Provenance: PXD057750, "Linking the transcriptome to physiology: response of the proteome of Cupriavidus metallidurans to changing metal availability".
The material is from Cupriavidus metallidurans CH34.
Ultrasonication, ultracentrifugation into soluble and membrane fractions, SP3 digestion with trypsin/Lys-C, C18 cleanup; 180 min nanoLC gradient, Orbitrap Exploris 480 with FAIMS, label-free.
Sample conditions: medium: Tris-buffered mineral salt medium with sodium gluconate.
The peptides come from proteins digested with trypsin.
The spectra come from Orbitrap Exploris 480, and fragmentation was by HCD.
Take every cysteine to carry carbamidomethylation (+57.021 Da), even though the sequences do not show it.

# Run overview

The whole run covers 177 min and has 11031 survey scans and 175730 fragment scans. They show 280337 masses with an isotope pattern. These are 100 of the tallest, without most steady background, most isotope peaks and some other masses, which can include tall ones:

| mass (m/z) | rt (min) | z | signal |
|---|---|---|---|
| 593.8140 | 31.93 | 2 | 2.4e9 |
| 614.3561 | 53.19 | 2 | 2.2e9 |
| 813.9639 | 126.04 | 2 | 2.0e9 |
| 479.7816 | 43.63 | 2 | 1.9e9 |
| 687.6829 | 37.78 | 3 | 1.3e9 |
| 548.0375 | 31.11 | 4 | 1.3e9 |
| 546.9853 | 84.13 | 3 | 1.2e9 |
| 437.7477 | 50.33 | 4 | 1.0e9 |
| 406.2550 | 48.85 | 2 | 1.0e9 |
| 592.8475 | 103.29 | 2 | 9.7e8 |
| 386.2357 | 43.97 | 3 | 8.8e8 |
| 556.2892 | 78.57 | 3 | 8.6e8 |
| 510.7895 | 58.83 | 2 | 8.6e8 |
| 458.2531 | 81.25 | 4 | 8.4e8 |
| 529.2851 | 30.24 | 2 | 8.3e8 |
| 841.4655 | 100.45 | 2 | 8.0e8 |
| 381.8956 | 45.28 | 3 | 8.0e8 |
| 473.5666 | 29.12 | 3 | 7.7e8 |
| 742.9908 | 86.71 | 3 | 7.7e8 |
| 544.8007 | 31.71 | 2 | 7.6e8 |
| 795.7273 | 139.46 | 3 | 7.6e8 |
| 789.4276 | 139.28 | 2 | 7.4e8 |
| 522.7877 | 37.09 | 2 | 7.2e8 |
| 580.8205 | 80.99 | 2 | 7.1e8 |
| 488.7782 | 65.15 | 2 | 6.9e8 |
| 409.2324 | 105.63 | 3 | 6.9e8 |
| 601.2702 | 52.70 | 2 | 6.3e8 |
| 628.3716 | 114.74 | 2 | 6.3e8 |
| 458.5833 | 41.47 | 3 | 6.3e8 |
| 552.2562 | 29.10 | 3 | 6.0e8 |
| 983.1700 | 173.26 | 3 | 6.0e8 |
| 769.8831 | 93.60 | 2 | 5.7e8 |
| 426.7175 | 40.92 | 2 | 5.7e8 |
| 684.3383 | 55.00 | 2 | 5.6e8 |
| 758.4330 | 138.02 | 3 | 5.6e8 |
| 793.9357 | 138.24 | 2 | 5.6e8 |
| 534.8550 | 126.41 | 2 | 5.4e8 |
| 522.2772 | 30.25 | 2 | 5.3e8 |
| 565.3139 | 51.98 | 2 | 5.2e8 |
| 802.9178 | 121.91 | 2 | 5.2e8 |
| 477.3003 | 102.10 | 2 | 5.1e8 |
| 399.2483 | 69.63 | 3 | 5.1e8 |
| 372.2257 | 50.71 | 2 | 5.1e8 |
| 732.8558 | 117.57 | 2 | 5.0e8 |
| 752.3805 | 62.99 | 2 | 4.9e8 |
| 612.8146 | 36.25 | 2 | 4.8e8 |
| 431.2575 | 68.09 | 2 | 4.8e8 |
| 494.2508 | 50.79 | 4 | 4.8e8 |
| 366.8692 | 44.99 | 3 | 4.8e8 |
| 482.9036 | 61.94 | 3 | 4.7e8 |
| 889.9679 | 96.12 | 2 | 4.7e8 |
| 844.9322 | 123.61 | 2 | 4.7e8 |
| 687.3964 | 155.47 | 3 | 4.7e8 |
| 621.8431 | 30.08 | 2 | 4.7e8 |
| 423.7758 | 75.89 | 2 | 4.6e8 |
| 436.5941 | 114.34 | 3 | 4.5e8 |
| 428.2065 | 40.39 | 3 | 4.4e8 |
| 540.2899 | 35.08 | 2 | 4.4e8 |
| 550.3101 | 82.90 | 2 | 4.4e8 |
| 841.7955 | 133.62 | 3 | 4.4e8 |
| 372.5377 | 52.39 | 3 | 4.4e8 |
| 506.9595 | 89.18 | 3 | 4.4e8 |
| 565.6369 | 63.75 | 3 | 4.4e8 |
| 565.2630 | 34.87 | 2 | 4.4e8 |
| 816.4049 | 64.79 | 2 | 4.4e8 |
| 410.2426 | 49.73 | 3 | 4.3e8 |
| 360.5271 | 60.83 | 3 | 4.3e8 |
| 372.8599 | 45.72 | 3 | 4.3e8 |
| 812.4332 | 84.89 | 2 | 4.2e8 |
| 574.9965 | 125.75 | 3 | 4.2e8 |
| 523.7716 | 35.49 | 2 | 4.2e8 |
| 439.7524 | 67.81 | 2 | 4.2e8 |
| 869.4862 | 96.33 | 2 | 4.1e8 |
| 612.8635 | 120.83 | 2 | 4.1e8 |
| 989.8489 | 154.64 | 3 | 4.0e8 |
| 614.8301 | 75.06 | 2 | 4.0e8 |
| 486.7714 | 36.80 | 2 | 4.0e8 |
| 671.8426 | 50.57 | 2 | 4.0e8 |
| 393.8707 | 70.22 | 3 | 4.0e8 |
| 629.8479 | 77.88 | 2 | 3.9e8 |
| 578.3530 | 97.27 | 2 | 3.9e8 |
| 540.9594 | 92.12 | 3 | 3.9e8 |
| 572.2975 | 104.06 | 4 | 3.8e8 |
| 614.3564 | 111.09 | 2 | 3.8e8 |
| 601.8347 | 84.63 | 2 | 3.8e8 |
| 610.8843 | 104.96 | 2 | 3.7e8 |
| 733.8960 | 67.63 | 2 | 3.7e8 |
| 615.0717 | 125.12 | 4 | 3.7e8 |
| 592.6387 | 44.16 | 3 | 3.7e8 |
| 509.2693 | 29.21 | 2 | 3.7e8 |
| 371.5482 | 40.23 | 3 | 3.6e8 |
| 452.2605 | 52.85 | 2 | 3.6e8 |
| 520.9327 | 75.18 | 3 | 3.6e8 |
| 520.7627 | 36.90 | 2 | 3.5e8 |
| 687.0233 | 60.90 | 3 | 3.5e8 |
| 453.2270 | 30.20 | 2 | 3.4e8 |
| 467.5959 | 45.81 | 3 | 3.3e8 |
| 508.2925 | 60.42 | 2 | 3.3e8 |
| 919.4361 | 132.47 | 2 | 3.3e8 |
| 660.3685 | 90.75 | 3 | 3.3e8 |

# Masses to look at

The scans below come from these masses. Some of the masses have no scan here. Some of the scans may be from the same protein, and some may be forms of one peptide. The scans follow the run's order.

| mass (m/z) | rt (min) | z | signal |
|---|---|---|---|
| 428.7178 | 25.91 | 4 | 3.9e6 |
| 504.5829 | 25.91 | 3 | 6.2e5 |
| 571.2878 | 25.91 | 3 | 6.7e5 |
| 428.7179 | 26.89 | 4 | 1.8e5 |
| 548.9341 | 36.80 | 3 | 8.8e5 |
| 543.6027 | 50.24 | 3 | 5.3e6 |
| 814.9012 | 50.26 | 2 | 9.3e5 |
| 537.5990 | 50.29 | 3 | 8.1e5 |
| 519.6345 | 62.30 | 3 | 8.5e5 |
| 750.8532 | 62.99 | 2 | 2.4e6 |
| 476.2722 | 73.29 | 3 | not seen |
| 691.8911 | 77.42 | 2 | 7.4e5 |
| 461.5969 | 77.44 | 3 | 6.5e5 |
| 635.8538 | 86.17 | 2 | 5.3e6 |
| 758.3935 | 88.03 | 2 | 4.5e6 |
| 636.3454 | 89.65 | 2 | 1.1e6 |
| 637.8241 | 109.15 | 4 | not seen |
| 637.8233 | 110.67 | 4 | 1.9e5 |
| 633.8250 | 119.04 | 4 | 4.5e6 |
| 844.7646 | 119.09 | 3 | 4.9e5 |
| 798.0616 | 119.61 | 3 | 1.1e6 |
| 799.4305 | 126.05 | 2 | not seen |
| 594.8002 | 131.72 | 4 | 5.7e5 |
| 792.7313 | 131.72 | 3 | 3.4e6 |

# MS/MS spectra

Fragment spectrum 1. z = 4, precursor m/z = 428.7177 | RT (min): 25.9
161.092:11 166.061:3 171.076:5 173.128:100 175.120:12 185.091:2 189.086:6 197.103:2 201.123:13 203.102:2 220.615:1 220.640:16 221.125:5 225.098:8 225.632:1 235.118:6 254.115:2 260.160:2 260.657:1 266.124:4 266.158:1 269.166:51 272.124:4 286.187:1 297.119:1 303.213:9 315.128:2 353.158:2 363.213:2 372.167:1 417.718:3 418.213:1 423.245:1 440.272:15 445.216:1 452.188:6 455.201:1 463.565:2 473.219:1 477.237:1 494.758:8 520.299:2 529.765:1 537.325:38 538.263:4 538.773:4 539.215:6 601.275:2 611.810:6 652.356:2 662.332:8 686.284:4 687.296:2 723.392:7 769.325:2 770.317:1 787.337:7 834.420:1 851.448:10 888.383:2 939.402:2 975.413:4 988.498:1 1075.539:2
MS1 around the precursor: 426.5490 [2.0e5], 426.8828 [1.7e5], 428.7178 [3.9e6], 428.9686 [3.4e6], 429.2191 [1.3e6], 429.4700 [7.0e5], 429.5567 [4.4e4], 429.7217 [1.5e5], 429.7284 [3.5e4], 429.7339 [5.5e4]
Ion assignments: 173.128 = a2, 269.166 = y4++, 537.325 = y4, 220.640 = y3++, 440.272 = y3, 201.123 = b2, 175.120 = y1, 161.092 = internal ST-CO, 851.448 = y7, 303.213 = y2, 662.332 = y11++, 225.098 = internal SH, 494.758 = y8++, 723.392 = y6, 189.086 = internal ST, 452.188 = internal HQAD, 235.118 = internal PH, 611.810 = y10++, 171.076 = internal ST-H2O, 266.124 = internal HQ, 417.718 = y7-NH3++, 520.299 = y4-NH3, 260.160 = a3, 652.356 = y5, 353.158 = internal SHQ, 363.213 = internal PHK, 1075.539 = y9, 203.102 = internal TT, 197.103 = internal SH-CO, 185.091 = internal TT-H2O, 315.128 = internal QAD, 372.167 = internal FSH, 988.498 = y8, 423.245 = y3-NH3, 286.187 = y2-NH3, 834.420 = y7-NH3, 529.765 = y9-NH3++, 260.657 = y4-NH3++
Candidate: SLSTTFSHQADPHKR - 99%
Protein: FAD assembly factor SdhE (Rmet_2482, Q1LKG7)

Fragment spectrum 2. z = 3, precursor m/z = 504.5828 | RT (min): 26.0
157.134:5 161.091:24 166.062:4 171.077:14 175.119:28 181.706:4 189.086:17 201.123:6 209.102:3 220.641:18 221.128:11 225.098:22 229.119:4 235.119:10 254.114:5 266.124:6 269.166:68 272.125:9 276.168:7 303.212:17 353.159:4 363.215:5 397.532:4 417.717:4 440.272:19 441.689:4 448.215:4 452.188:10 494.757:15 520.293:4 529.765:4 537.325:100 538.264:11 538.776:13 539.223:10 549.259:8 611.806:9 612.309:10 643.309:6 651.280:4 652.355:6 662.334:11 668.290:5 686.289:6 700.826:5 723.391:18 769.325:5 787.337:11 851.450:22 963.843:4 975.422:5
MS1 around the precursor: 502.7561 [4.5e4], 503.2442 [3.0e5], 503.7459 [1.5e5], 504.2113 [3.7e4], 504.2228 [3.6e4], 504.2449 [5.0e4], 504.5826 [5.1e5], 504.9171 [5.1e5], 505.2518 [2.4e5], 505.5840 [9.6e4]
Compared with scan 1, this peptide measures about 200.12 Da lighter. The two peak together, so the shorter may have broken off the longer in the ion source. The peaks in common include scan 1's y4, y4++, y5, y6, y7, y8++, y10++ and y11++.
Ion assignments: 537.325 = y4, 269.166 = y4++, 175.119 = y1, 161.091 = a2, 851.450 = y7, 225.098 = internal SH, 440.272 = y3, 723.391 = y6, 220.641 = y3++, 189.086 = b2, 303.212 = y2, 494.757 = y8++, 171.077 = b2-H2O, 662.334 = y11++, 538.264 = y9++, 612.309 = y10++ isotope, 452.188 = internal HQAD, 235.119 = internal PH, 611.806 = y10++, 272.125 = b3-H2O, 652.355 = y5, 266.124 = internal HQ, 975.422 = b9, 363.215 = internal PHK, 417.717 = y7-NH3++, 520.293 = y4-NH3, 529.765 = y9-NH3++, 353.159 = internal SHQ
Candidate: STTFSHQADPHKR - 99%
Protein: FAD assembly factor SdhE (Rmet_2482, Q1LKG7)

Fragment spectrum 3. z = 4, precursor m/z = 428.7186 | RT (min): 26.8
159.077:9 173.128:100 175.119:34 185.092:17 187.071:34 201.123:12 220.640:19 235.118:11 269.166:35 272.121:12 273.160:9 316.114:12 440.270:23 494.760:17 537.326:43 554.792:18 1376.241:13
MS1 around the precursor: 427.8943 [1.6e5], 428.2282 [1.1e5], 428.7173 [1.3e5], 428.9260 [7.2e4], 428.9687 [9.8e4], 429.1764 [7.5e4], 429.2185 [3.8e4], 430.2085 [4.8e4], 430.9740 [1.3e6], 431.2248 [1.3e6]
The same precursor as scan 1. Shared peaks include scan 1's b2, y1, y3, y3++, y4, y4++ and y8++.
Ion assignments: 173.128 = a2, 537.326 = y4, 269.166 = y4++, 175.119 = y1, 187.071 = internal AD, 440.270 = y3, 220.640 = y3++, 494.760 = y8++, 201.123 = b2, 235.118 = internal PH, 159.077 = internal AD-CO
Candidate: SLSTTFSHQADPHKR - 90%
Protein: FAD assembly factor SdhE (Rmet_2482, Q1LKG7)

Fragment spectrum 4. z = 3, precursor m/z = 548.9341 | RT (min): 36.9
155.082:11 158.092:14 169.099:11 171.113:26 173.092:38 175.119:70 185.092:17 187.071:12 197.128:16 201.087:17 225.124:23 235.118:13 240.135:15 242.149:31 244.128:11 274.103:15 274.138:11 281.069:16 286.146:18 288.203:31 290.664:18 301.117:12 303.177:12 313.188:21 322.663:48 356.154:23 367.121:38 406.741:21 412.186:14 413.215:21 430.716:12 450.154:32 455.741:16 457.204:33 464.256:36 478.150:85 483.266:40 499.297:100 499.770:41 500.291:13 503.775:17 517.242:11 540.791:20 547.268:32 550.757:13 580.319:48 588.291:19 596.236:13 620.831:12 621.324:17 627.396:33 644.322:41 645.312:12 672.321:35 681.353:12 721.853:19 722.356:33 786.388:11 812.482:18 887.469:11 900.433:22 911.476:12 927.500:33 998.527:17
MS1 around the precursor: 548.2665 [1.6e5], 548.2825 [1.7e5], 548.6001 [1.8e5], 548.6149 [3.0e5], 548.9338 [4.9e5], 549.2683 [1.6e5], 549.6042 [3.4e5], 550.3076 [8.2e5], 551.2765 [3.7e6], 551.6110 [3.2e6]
Ion assignments: 175.119 = y1, 322.663 = y5++, 580.319 = y5-CH4SO, 644.322 = y5, 483.266 = y4-CH4SO, 672.321 = b6, 547.268 = y4, 900.433 = b8, 290.664 = y5-CH4SO++, 240.135 = b2-H2O, 158.092 = y1-NH3, 235.118 = b4-NH3++, 303.177 = y2, 274.138 = y4++
Candidate: KELDGELDTPPM(ox)QR - 90%
Protein: FAD assembly factor SdhE (Rmet_2482, Q1LKG7)

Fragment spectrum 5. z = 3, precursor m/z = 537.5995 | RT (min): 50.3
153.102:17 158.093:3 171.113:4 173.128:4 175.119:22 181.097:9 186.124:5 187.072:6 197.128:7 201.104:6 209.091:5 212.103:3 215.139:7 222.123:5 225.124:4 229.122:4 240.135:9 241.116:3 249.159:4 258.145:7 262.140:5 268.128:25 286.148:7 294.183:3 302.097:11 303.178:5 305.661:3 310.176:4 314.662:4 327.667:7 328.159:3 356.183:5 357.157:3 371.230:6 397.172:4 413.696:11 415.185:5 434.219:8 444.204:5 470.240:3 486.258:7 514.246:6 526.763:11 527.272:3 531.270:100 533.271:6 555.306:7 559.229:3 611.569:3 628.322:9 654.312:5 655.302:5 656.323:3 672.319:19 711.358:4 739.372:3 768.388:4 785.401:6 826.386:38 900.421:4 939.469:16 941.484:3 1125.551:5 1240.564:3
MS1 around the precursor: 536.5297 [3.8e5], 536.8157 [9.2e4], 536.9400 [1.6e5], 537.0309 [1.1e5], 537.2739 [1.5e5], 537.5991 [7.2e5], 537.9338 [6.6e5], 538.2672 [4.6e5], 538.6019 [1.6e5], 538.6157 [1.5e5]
Against scan 4, this peptide measures about 34.00 Da lighter. Shared peaks include scan 4's b6, b8, y1 and y2.
Ion assignments: 531.270 = y4, 826.386 = y7, 175.119 = y1, 672.319 = b6, 153.102 = internal T(-h2o)P-CO, 939.469 = y8, 413.696 = y7++, 302.097 = internal DGE, 181.097 = internal T(-h2o)P, 628.322 = y5, 240.135 = b2-H2O, 434.219 = y3, 486.258 = b4, 286.148 = y2-NH3, 258.145 = b2, 371.230 = b3, 514.246 = y4-NH3, 785.401 = b7, 187.072 = internal GE, 356.183 = y6++, 303.178 = y2, 415.185 = internal ELDG, 654.312 = b6-H2O, 711.358 = y6, 314.662 = y5++, 900.421 = b8, 1240.564 = y11, 357.157 = internal PMQ, 158.093 = y1-NH3, 470.240 = y8++, 241.116 = b2-NH3
Candidate: KELDGELDT(-h2o)PPMQR - 90%
Protein: FAD assembly factor SdhE (Rmet_2482, Q1LKG7)

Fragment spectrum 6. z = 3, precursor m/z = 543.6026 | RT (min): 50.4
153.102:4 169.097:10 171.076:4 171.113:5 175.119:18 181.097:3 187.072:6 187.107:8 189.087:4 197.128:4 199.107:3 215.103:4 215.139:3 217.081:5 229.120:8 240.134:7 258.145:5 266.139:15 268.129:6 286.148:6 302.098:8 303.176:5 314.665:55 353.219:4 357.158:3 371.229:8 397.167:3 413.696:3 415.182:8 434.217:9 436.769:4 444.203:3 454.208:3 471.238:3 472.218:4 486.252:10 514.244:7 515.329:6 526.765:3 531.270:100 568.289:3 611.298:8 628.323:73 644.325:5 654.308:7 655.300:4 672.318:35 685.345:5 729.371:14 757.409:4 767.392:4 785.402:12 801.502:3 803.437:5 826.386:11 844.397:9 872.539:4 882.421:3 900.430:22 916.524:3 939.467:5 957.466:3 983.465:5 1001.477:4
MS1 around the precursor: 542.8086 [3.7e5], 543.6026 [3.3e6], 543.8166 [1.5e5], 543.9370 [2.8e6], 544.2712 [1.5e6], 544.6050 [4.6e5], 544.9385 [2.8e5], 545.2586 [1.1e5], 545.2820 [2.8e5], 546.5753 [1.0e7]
Against scan 4, this peptide measures about 15.99 Da lighter. The peaks in common include that scan's b6, b8, y1 and y2. Shifted by that mass, divided by the ion's charge: that scan's y4 to 531.270, y4++ to 266.139, y5 to 628.323, y5++ to 314.665.
Ion assignments: 531.270 = y4, 628.323 = y5, 314.665 = y5++, 672.318 = b6, 900.430 = b8, 175.119 = y1, 266.139 = y4++, 729.371 = y6, 785.402 = b7, 826.386 = y7-H2O, 486.252 = b4, 434.217 = y3, 844.397 = y7, 371.229 = b3, 611.298 = y5-NH3, 415.182 = internal ELDG, 229.120 = internal LD, 302.098 = internal DGE, 654.308 = b6-H2O, 514.244 = y4-NH3, 240.134 = b2-H2O, 286.148 = y2-NH3, 187.072 = internal GE, 217.081 = internal DT, 171.113 = internal TP-CO, 258.145 = b2, 939.467 = y8-H2O, 644.325 = a6, 303.176 = y2, 983.465 = b9-H2O, 1001.477 = b9, 189.087 = internal DT-CO, 757.409 = a7, 767.392 = b7-H2O, 353.219 = b3-H2O, 199.107 = internal TP, 882.421 = b8-H2O, 357.158 = internal PMQ, 454.208 = internal PPMQ, 181.097 = internal TP-H2O, 413.696 = y7-H2O++
Candidate: KELDGELDTPPMQR - 99%
Protein: FAD assembly factor SdhE (Rmet_2482, Q1LKG7)

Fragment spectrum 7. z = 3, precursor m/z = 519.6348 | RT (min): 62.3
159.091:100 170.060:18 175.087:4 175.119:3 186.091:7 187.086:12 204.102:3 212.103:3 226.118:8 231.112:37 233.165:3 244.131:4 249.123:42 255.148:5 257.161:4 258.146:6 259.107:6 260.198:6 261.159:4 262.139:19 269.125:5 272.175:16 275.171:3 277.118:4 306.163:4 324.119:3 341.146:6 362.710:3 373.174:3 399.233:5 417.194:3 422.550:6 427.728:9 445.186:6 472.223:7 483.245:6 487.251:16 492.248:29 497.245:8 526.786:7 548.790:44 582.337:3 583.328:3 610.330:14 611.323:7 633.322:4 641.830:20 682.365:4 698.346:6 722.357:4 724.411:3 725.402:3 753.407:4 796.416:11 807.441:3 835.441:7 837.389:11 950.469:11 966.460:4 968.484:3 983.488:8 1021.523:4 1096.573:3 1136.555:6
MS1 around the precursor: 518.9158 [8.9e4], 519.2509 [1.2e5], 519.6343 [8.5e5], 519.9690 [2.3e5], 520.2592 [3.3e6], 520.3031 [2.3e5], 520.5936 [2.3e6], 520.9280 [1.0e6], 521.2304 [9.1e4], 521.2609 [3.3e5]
Ion assignments: none
Candidate: no confident match

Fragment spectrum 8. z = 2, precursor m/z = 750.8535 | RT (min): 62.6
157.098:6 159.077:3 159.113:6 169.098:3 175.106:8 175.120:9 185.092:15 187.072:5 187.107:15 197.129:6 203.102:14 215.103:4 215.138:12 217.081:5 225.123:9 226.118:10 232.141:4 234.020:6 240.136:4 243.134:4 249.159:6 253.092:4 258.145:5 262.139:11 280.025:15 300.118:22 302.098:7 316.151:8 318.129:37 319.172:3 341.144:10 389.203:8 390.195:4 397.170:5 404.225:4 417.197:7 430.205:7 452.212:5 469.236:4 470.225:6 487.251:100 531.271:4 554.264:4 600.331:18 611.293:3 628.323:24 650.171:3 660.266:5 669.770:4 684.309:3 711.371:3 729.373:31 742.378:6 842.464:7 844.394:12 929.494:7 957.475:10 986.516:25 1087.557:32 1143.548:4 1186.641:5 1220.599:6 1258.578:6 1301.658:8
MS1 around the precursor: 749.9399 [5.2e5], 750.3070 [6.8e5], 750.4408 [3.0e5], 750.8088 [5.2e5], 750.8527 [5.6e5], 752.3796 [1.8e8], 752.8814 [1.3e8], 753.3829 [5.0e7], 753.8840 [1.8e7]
Against scan 6, the neutral mass is about 128.09 Da lighter. The peaks in common include scan 6's y1, y4, y5, y6 and y7. Moved by the same mass: scan 6's b3 to 243.134 (b2 here).
Ion assignments: 729.373 = y6, 628.323 = y5, 844.394 = y7, 215.138 = a2, 957.475 = y8, 175.120 = y1, 225.123 = b2-H2O, 302.098 = internal DGE, 417.197 = y3-NH3, 1258.578 = y11, 397.170 = b4-H2O, 531.271 = y4, 243.134 = b2, 1143.548 = y10, 711.371 = y6-H2O, 611.293 = y5-NH3
Candidate: ELDGELDTPPMQR - 99%
Protein: FAD assembly factor SdhE (Rmet_2482, Q1LKG7)

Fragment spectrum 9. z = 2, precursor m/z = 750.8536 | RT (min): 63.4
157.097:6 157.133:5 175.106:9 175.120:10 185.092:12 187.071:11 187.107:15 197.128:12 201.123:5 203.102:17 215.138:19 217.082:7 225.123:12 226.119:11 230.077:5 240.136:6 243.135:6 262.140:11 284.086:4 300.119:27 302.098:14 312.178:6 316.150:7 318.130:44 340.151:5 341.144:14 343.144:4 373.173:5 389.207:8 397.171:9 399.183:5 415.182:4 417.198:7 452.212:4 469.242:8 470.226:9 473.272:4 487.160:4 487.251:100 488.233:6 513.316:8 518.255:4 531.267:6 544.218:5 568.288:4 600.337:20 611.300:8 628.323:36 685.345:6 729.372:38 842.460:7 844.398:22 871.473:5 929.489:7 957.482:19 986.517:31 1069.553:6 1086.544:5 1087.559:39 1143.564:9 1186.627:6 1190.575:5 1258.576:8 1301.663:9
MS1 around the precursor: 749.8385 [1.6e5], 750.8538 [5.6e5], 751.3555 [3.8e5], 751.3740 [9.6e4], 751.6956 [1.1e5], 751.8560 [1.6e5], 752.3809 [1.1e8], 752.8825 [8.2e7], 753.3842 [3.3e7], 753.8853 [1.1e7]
The same precursor as scan 8. The peaks in common include scan 8's y1, y4, y5, y6, y7, y8, y10 and y11.
Ion assignments: 729.372 = y6, 628.323 = y5, 844.398 = y7, 215.138 = a2, 957.482 = y8, 302.098 = internal DGE, 225.123 = b2-H2O, 175.120 = y1, 397.171 = b4-H2O, 1143.564 = y10, 611.300 = y5-NH3, 1258.576 = y11, 417.198 = y3-NH3, 243.135 = b2, 531.267 = y4, 340.151 = b3-H2O, 544.218 = b5, 284.086 = internal DGE-H2O, 415.182 = b4
Candidate: ELDGELDTPPMQR - 99%
Protein: FAD assembly factor SdhE (Rmet_2482, Q1LKG7)

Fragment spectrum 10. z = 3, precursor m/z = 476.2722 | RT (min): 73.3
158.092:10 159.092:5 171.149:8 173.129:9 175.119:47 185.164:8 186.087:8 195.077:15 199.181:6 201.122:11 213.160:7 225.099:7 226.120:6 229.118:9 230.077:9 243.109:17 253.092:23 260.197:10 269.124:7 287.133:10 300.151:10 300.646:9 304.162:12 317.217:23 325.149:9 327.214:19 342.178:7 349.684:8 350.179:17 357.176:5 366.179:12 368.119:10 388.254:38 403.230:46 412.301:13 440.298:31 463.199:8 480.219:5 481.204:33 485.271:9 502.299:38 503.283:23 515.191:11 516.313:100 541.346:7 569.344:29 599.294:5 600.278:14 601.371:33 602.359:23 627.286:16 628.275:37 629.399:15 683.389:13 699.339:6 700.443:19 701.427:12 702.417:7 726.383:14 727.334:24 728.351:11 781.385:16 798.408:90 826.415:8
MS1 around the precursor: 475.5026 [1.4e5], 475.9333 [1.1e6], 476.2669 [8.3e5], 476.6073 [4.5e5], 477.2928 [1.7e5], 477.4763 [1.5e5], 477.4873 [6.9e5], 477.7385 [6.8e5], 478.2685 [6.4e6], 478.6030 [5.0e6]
Ion assignments: 516.313 = y4, 798.408 = b7, 175.119 = y1, 403.230 = y3, 440.298 = b4, 569.344 = b5, 327.214 = b3, 781.385 = b7-NH3, 629.399 = y5, 412.301 = a4, 683.389 = b6, 304.162 = y2, 158.092 = y1-NH3, 287.133 = y2-NH3, 541.346 = a5, 357.176 = internal LEN
Candidate: RGLLENDIIVER - 99%
Protein: FAD assembly factor SdhE (Rmet_2482, Q1LKG7)
Looks chimeric with: IDHNFVVVNAGLK (3+), giving 229.118 = b2, 260.197 = y2, 317.217 = y3, 366.179 = b3, 388.254 = y4, 480.219 = b4, 502.299 = y5, 601.371 = y6, 627.286 = b5

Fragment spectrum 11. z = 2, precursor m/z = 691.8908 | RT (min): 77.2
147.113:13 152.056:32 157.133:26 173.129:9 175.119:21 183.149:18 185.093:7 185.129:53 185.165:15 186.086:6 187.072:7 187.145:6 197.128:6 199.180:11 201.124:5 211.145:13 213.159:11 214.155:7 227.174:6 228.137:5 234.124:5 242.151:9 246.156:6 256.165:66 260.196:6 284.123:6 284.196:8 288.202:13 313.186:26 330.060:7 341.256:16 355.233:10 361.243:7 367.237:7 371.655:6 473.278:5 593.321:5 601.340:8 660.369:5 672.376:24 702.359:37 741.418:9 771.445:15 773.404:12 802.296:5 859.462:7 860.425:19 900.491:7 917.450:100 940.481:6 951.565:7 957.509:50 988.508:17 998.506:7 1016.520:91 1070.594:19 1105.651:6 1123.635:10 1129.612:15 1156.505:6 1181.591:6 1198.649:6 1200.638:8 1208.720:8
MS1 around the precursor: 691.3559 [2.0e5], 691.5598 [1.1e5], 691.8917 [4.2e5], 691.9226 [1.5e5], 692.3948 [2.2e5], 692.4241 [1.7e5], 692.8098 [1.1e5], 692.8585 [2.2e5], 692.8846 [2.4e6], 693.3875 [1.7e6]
Ion assignments: 256.165 = internal AAL, 185.129 = b2, 957.509 = y10, 313.186 = b3, 157.133 = a2, 672.376 = y7, 175.119 = y1, 1070.594 = y11, 771.445 = y8, 601.340 = y6, 900.491 = y9, 940.481 = y10-NH3, 1198.649 = y12, 473.278 = y4
Candidate: LAQIGEVAGAALNR - 99%
Protein: DUF484 family protein (Rmet_0056, Q1LSD4)

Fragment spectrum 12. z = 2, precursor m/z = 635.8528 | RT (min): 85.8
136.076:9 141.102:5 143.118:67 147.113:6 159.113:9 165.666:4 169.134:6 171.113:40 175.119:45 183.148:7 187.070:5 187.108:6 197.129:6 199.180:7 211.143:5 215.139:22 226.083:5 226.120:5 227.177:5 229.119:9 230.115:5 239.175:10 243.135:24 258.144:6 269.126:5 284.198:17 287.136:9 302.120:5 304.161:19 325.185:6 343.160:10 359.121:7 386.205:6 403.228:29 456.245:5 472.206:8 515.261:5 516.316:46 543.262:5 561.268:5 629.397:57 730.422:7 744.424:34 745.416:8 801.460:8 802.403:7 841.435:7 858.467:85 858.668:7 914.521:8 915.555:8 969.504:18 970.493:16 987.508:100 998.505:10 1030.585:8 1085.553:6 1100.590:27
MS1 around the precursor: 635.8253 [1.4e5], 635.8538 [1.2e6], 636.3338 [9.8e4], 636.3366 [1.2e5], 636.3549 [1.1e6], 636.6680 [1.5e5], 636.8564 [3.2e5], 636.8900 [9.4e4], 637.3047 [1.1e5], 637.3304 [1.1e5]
Compared with scan 10, the neutral mass is about 156.10 Da lighter. Recurring here: scan 10's y1, y2, y3, y4 and y5. Moved by the same mass: that scan's b3 to 171.113 (b2 here), b4 to 284.198 (b3 here).
Ion assignments: 987.508 = y8, 858.467 = y7, 143.118 = a2, 629.397 = y5, 516.316 = y4, 175.119 = y1, 171.113 = b2, 744.424 = y6, 403.228 = y3, 1100.590 = y9, 243.135 = internal LE, 215.139 = internal LE-CO, 304.161 = y2, 969.504 = y8-H2O, 284.198 = b3, 343.160 = internal NDI, 287.136 = y2-NH3, 229.119 = internal DI, 472.206 = internal LEND, 359.121 = internal END, 841.435 = y7-NH3, 199.180 = internal LL-CO, 386.205 = y3-NH3, 456.245 = internal NDII, 227.177 = internal LL
Candidate: GLLENDIIVER - 99%
Protein: FAD assembly factor SdhE (Rmet_2482, Q1LKG7)

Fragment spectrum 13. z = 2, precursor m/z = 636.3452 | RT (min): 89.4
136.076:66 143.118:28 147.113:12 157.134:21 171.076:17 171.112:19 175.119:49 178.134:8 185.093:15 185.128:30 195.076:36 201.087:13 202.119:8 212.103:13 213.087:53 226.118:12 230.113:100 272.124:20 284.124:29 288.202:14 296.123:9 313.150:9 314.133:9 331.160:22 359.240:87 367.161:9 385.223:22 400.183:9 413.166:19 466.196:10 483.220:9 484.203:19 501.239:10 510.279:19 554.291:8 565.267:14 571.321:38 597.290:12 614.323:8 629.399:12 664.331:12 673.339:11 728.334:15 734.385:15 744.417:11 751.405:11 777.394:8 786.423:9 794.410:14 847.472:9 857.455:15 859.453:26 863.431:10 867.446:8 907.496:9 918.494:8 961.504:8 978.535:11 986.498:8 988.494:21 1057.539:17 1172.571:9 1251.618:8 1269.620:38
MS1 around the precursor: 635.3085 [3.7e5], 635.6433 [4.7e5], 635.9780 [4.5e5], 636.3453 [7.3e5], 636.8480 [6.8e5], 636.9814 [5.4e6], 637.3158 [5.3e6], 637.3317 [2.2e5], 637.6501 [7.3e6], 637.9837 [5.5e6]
Relative to scan 12, the neutral mass is about 0.98 Da heavier. Shared peaks include scan 12's b2, y1, y5 and y6. Shifted by that mass: that scan's y7 to 859.453, y8 to 988.494.
Ion assignments: 175.119 = y1, 143.118 = a2, 859.453 = y7, 385.223 = y3-H2O, 988.494 = y8, 171.112 = b2, 629.399 = y5, 744.417 = y6
Candidate: GLLEN(deam)DIIVER - 99%
Protein: FAD assembly factor SdhE (Rmet_2482, Q1LKG7)

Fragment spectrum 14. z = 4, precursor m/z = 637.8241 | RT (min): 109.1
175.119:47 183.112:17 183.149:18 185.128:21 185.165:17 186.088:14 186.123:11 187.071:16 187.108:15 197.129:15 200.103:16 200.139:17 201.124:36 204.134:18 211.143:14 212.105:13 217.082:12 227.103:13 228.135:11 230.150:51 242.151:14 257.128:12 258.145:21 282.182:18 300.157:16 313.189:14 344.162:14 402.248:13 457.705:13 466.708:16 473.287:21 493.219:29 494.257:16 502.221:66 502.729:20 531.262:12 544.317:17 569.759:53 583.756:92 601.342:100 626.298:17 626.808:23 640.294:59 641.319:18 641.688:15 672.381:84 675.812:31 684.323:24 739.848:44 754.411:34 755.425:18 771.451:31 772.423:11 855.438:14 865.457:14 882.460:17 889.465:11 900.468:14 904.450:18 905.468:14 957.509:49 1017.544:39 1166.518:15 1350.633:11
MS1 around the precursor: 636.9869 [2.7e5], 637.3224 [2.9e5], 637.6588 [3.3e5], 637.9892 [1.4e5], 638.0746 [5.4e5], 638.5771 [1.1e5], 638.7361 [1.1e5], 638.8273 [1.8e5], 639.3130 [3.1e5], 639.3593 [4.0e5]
Compared with scan 11, this peptide measures about 1165.50 Da heavier. Recurring here: scan 11's y1, y4, y6, y7, y8 and y10. Shifted by that mass: scan 11's b2 to 1350.633 (b12 here).
Ion assignments: 601.342 = y6, 583.756 = b10++, 672.381 = y7, 502.221 = b9++, 640.294 = b11++, 957.509 = y10, 175.119 = y1, 739.848 = b13++, 754.411 = y8-NH3, 675.812 = b12++, 771.451 = y8, 493.219 = b9-H2O++, 185.128 = internal LA, 473.287 = y4, 626.298 = b17+++, 200.139 = internal LN-CO, 544.317 = y5, 466.708 = b8++, 200.103 = internal AQ, 187.071 = internal EG, 300.157 = internal IGE, 1166.518 = b10, 313.189 = internal LAQ, 242.151 = internal QI, 402.248 = y3, 457.705 = b8-H2O++, 531.262 = b14+++, 1350.633 = b12, 228.135 = internal LN
Candidate: RFHEGM(ox)GTAYLAQIGEVAGAALNR - 99%
Protein: DUF484 family protein (Rmet_0056, Q1LSD4)

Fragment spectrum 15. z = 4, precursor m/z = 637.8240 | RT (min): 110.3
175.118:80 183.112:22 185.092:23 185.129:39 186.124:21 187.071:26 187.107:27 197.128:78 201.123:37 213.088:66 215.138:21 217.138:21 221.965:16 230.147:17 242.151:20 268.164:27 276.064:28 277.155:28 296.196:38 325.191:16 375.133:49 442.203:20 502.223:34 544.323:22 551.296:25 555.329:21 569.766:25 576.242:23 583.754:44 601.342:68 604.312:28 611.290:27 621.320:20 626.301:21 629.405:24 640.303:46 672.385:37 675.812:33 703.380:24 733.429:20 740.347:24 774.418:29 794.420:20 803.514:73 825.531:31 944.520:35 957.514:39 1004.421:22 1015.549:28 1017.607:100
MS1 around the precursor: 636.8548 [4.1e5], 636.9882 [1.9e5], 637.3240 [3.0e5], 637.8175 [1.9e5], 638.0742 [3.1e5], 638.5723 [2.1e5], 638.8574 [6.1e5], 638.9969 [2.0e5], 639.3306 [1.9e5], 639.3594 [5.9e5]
Same precursor as scan 14. The peaks in common include scan 14's b11++, b12++, b17+++, y1, y5, y6, y7 and y10.
Ion assignments: 175.118 = y1, 601.342 = y6, 640.303 = b11++, 583.754 = b10++, 957.514 = y10, 672.385 = y7, 502.223 = b9++, 675.812 = b12++, 544.323 = y5, 626.301 = b17+++
Candidate: RFHEGM(ox)GTAYLAQIGEVAGAALNR - 90%
Protein: DUF484 family protein (Rmet_0056, Q1LSD4)

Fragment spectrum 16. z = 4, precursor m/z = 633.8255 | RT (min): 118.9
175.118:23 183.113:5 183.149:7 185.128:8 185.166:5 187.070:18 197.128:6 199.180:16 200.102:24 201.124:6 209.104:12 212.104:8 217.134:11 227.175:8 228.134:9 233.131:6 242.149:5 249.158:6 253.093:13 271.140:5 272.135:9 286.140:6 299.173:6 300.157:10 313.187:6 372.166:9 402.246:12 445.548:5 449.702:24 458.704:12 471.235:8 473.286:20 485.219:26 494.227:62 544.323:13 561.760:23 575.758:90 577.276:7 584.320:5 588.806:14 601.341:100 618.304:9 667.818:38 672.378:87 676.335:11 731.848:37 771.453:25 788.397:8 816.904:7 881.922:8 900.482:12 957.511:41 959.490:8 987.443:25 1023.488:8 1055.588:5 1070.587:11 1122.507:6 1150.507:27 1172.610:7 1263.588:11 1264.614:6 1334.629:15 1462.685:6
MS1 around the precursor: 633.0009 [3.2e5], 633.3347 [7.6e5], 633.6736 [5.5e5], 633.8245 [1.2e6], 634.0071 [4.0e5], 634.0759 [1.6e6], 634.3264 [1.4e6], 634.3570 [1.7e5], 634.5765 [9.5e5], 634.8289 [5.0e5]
Against scan 15, this peptide measures about 15.99 Da lighter. Shared peaks include that scan's y1, y5, y6, y7 and y10. Moved by the same mass, divided by the ion's charge: that scan's b9++ to 494.227, b10++ to 575.758, b12++ to 667.818.
Ion assignments: 601.341 = y6, 575.758 = b10++, 672.378 = y7, 494.227 = b9++, 957.511 = y10, 667.818 = b12++, 731.848 = b13++, 1150.507 = b10, 485.219 = b9-H2O++, 771.453 = y8, 987.443 = b9, 449.702 = b8-H2O++, 200.102 = internal AQ, 175.118 = y1, 473.286 = y4, 187.070 = internal EG, 1334.629 = b12, 544.323 = y5, 458.704 = b8++, 900.482 = y9, 402.246 = y3, 1263.588 = b11, 1070.587 = y11, 300.157 = internal IGE, 272.135 = y2-NH3, 228.134 = internal LN, 788.397 = b14++, 185.128 = internal LA, 816.904 = b15++, 1462.685 = b13, 313.187 = internal LAQ, 299.173 = internal QIG, 286.140 = internal GEV, 1122.507 = a10, 271.140 = internal AGAA, 242.149 = internal QI, 445.548 = b12+++, 584.320 = y6-NH3
Candidate: RFHEGMGTAYLAQIGEVAGAALNR - 99%
Protein: DUF484 family protein (Rmet_0056, Q1LSD4)

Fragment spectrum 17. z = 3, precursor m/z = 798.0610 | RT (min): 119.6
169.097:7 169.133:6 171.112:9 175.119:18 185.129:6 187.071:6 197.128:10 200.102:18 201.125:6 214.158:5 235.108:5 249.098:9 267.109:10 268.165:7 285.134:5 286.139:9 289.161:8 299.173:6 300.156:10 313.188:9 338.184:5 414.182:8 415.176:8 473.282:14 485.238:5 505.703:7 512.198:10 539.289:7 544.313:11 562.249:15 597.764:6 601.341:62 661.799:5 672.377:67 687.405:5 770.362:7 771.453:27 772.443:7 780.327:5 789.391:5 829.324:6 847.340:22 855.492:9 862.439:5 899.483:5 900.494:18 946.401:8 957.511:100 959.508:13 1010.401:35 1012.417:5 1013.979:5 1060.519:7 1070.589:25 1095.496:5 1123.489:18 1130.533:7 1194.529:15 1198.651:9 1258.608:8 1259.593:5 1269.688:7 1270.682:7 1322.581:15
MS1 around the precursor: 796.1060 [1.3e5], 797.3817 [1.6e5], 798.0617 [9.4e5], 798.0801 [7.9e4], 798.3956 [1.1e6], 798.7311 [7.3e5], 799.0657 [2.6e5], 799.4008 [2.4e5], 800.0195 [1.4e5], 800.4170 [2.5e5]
Against scan 15, the neutral mass is about 156.11 Da lighter. The peaks in common include scan 15's y1, y5, y6, y7 and y10. Moved by the same mass, divided by the ion's charge: that scan's b10++ to 505.703 (b9++ here), b11++ to 562.249 (b10++ here), b12++ to 597.764 (b11++ here).
Ion assignments: 957.511 = y10, 672.377 = y7, 601.341 = y6, 1010.401 = b9, 771.453 = y8, 1070.589 = y11, 847.340 = b8, 200.102 = internal AQ, 175.119 = y1, 900.494 = y9, 1123.489 = b10, 1322.581 = b12, 562.249 = b10++, 1194.529 = b11, 473.282 = y4, 544.313 = y5, 300.156 = internal IGE, 267.109 = internal HE, 286.139 = internal GEV, 313.188 = internal LAQ, 249.098 = internal HE-H2O, 171.112 = internal IG, 1198.651 = y12, 289.161 = y2, 946.401 = b9-CH4SO, 505.703 = b9++, 1270.682 = y13 isotope, 1269.688 = y13, 187.071 = internal EG, 299.173 = internal QIG, 185.129 = internal LA, 829.324 = b8-H2O, 597.764 = b11++, 285.134 = b2, 661.799 = b12++, 235.108 = internal AY, 1095.496 = a10
Candidate: FHEGM(ox)GTAYLAQIGEVAGAALNR - 99%
Protein: DUF484 family protein (Rmet_0056, Q1LSD4)

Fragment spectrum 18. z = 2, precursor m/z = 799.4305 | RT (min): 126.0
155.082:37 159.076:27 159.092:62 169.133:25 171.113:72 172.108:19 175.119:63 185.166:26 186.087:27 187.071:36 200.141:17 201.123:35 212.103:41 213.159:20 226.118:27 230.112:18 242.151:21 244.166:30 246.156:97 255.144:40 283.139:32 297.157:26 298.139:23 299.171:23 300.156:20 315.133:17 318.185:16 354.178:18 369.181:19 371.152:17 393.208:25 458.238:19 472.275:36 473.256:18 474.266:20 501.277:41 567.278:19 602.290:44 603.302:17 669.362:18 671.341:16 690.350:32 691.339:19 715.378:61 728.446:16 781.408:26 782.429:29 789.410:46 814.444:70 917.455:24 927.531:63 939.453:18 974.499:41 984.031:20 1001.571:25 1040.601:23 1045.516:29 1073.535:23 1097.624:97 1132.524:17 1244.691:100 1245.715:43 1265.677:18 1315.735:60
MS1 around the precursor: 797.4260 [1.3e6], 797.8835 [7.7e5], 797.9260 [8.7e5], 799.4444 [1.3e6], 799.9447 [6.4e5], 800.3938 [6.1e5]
Ion assignments: 1244.691 = y12, 1097.624 = y11, 246.156 = y2, 814.444 = y8, 927.531 = y9, 175.119 = y1, 715.378 = y7, 1315.735 = y13, 602.290 = y6, 212.103 = b3, 255.144 = a4, 155.082 = b2, 283.139 = b4, 226.118 = internal PGA, 297.157 = internal PGAA, 1040.601 = y10, 458.238 = y4, 354.178 = b5, 671.341 = b8
Candidate: GPGAAFGLLVLGSPDAR - 90%
Protein: DUF484 family protein (Rmet_0056, Q1LSD4)

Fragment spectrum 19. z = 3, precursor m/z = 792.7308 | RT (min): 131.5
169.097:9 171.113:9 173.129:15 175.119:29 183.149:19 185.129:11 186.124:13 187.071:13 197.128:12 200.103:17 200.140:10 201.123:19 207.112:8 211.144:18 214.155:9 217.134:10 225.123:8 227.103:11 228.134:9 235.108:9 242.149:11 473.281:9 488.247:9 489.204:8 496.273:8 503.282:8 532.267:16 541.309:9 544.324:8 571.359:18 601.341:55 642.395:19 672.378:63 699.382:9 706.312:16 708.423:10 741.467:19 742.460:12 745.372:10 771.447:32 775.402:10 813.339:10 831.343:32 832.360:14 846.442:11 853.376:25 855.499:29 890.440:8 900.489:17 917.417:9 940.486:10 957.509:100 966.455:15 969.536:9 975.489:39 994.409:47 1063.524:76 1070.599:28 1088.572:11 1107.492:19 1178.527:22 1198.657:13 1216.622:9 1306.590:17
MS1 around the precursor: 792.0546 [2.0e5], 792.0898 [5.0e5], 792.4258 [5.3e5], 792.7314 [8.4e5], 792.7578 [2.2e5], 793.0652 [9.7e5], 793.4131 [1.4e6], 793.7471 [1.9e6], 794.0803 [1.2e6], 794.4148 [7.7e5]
Relative to scan 17, the neutral mass is about 15.99 Da lighter. The peaks in common include that scan's y5, y6, y7, y8, y9, y10, y11 and y12. Moved by the same mass: that scan's b8 to 831.343, b9 to 994.409, b10 to 1107.492, b11 to 1178.527, b12 to 1306.590.
Ion assignments: 957.509 = y10, 672.378 = y7, 601.341 = y6, 994.409 = b9, 771.447 = y8, 831.343 = b8, 175.119 = y1, 1070.599 = y11, 1178.527 = b11, 1107.492 = b10, 1306.590 = b12, 900.489 = y9, 200.103 = internal AQ, 1198.657 = y12, 187.071 = internal EG, 242.149 = internal QI, 185.129 = internal LA, 940.486 = y10-NH3, 813.339 = b8-H2O, 200.140 = internal LN-CO, 473.281 = y4, 235.108 = internal AY, 171.113 = internal IG, 214.155 = internal QI-CO, 228.134 = internal LN, 207.112 = internal AY-CO, 544.324 = y5
Candidate: FHEGMGTAYLAQIGEVAGAALNR - 99%
Protein: DUF484 family protein (Rmet_0056, Q1LSD4)

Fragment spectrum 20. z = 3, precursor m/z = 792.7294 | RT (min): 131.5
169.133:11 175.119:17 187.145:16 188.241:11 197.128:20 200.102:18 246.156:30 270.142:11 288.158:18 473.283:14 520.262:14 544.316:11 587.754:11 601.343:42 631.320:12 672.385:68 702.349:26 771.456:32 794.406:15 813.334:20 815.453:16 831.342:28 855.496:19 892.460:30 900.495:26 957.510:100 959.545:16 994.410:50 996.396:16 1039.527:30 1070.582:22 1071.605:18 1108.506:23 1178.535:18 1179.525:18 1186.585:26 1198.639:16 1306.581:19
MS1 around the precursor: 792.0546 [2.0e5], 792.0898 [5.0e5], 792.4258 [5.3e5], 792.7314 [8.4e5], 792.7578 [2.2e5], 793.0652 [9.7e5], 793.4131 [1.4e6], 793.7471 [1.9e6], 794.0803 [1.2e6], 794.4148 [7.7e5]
Same precursor as scan 19 and at about the same time. Shared peaks include scan 19's y5, y6, y7, y8, y9, y10, y11 and y12.
Ion assignments: 957.510 = y10, 672.385 = y7, 994.410 = b9, 601.343 = y6, 771.456 = y8, 831.342 = b8, 900.495 = y9, 1070.582 = y11, 813.334 = b8-H2O, 1306.581 = b12, 200.102 = internal AQ, 1178.535 = b11, 175.119 = y1, 1198.639 = y12, 473.283 = y4, 544.316 = y5
Candidate: FHEGMGTAYLAQIGEVAGAALNR - 99%
Protein: DUF484 family protein (Rmet_0056, Q1LSD4)

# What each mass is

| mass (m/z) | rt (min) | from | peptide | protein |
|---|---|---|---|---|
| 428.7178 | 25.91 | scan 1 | SLSTTFSHQADPHKR | FAD assembly factor SdhE (Q1LKG7) |
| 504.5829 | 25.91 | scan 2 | STTFSHQADPHKR | FAD assembly factor SdhE (Q1LKG7) |
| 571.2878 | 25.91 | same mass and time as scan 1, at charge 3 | SLSTTFSHQADPHKR | FAD assembly factor SdhE (Q1LKG7) |
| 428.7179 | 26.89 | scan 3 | SLSTTFSHQADPHKR | FAD assembly factor SdhE (Q1LKG7) |
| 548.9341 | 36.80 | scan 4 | KELDGELDTPPM(ox)QR | FAD assembly factor SdhE (Q1LKG7) |
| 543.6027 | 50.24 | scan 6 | KELDGELDTPPMQR | FAD assembly factor SdhE (Q1LKG7) |
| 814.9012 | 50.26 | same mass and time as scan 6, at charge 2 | KELDGELDTPPMQR | FAD assembly factor SdhE (Q1LKG7) |
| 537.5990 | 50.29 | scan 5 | KELDGELDT(-h2o)PPMQR | FAD assembly factor SdhE (Q1LKG7) |
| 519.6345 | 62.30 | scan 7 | unlabelled | - |
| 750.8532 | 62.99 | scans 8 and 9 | ELDGELDTPPMQR | FAD assembly factor SdhE (Q1LKG7) |
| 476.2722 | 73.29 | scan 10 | RGLLENDIIVER | FAD assembly factor SdhE (Q1LKG7) |
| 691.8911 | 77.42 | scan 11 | LAQIGEVAGAALNR | DUF484 family protein (Q1LSD4) |
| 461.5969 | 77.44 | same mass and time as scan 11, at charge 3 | LAQIGEVAGAALNR | DUF484 family protein (Q1LSD4) |
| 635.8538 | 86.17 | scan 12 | GLLENDIIVER | FAD assembly factor SdhE (Q1LKG7) |
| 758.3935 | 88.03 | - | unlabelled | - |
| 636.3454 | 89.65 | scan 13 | GLLEN(deam)DIIVER | FAD assembly factor SdhE (Q1LKG7) |
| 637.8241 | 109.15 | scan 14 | RFHEGM(ox)GTAYLAQIGEVAGAALNR | DUF484 family protein (Q1LSD4) |
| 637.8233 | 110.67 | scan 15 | RFHEGM(ox)GTAYLAQIGEVAGAALNR | DUF484 family protein (Q1LSD4) |
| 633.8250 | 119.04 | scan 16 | RFHEGMGTAYLAQIGEVAGAALNR | DUF484 family protein (Q1LSD4) |
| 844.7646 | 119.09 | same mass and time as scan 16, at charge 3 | RFHEGMGTAYLAQIGEVAGAALNR | DUF484 family protein (Q1LSD4) |
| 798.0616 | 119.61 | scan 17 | FHEGM(ox)GTAYLAQIGEVAGAALNR | DUF484 family protein (Q1LSD4) |
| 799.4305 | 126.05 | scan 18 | GPGAAFGLLVLGSPDAR | DUF484 family protein (Q1LSD4) |
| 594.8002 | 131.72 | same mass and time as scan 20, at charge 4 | FHEGMGTAYLAQIGEVAGAALNR | DUF484 family protein (Q1LSD4) |
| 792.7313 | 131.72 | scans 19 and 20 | FHEGMGTAYLAQIGEVAGAALNR | DUF484 family protein (Q1LSD4) |

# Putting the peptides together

- Scans 1, 2, 3, 4, 5, 6, 8, 9, 10, 12 and 13: 6 peptides of FAD assembly factor SdhE (Rmet_2482, Q1LKG7). These scans cover residues 17-31, 40-51 and 87-100 of its 108 residues.
- Scans 11, 14, 15, 16, 17, 18, 19 and 20: 4 peptides of DUF484 family protein (Rmet_0056, Q1LSD4). These scans cover residues 180-220 of its 223 residues.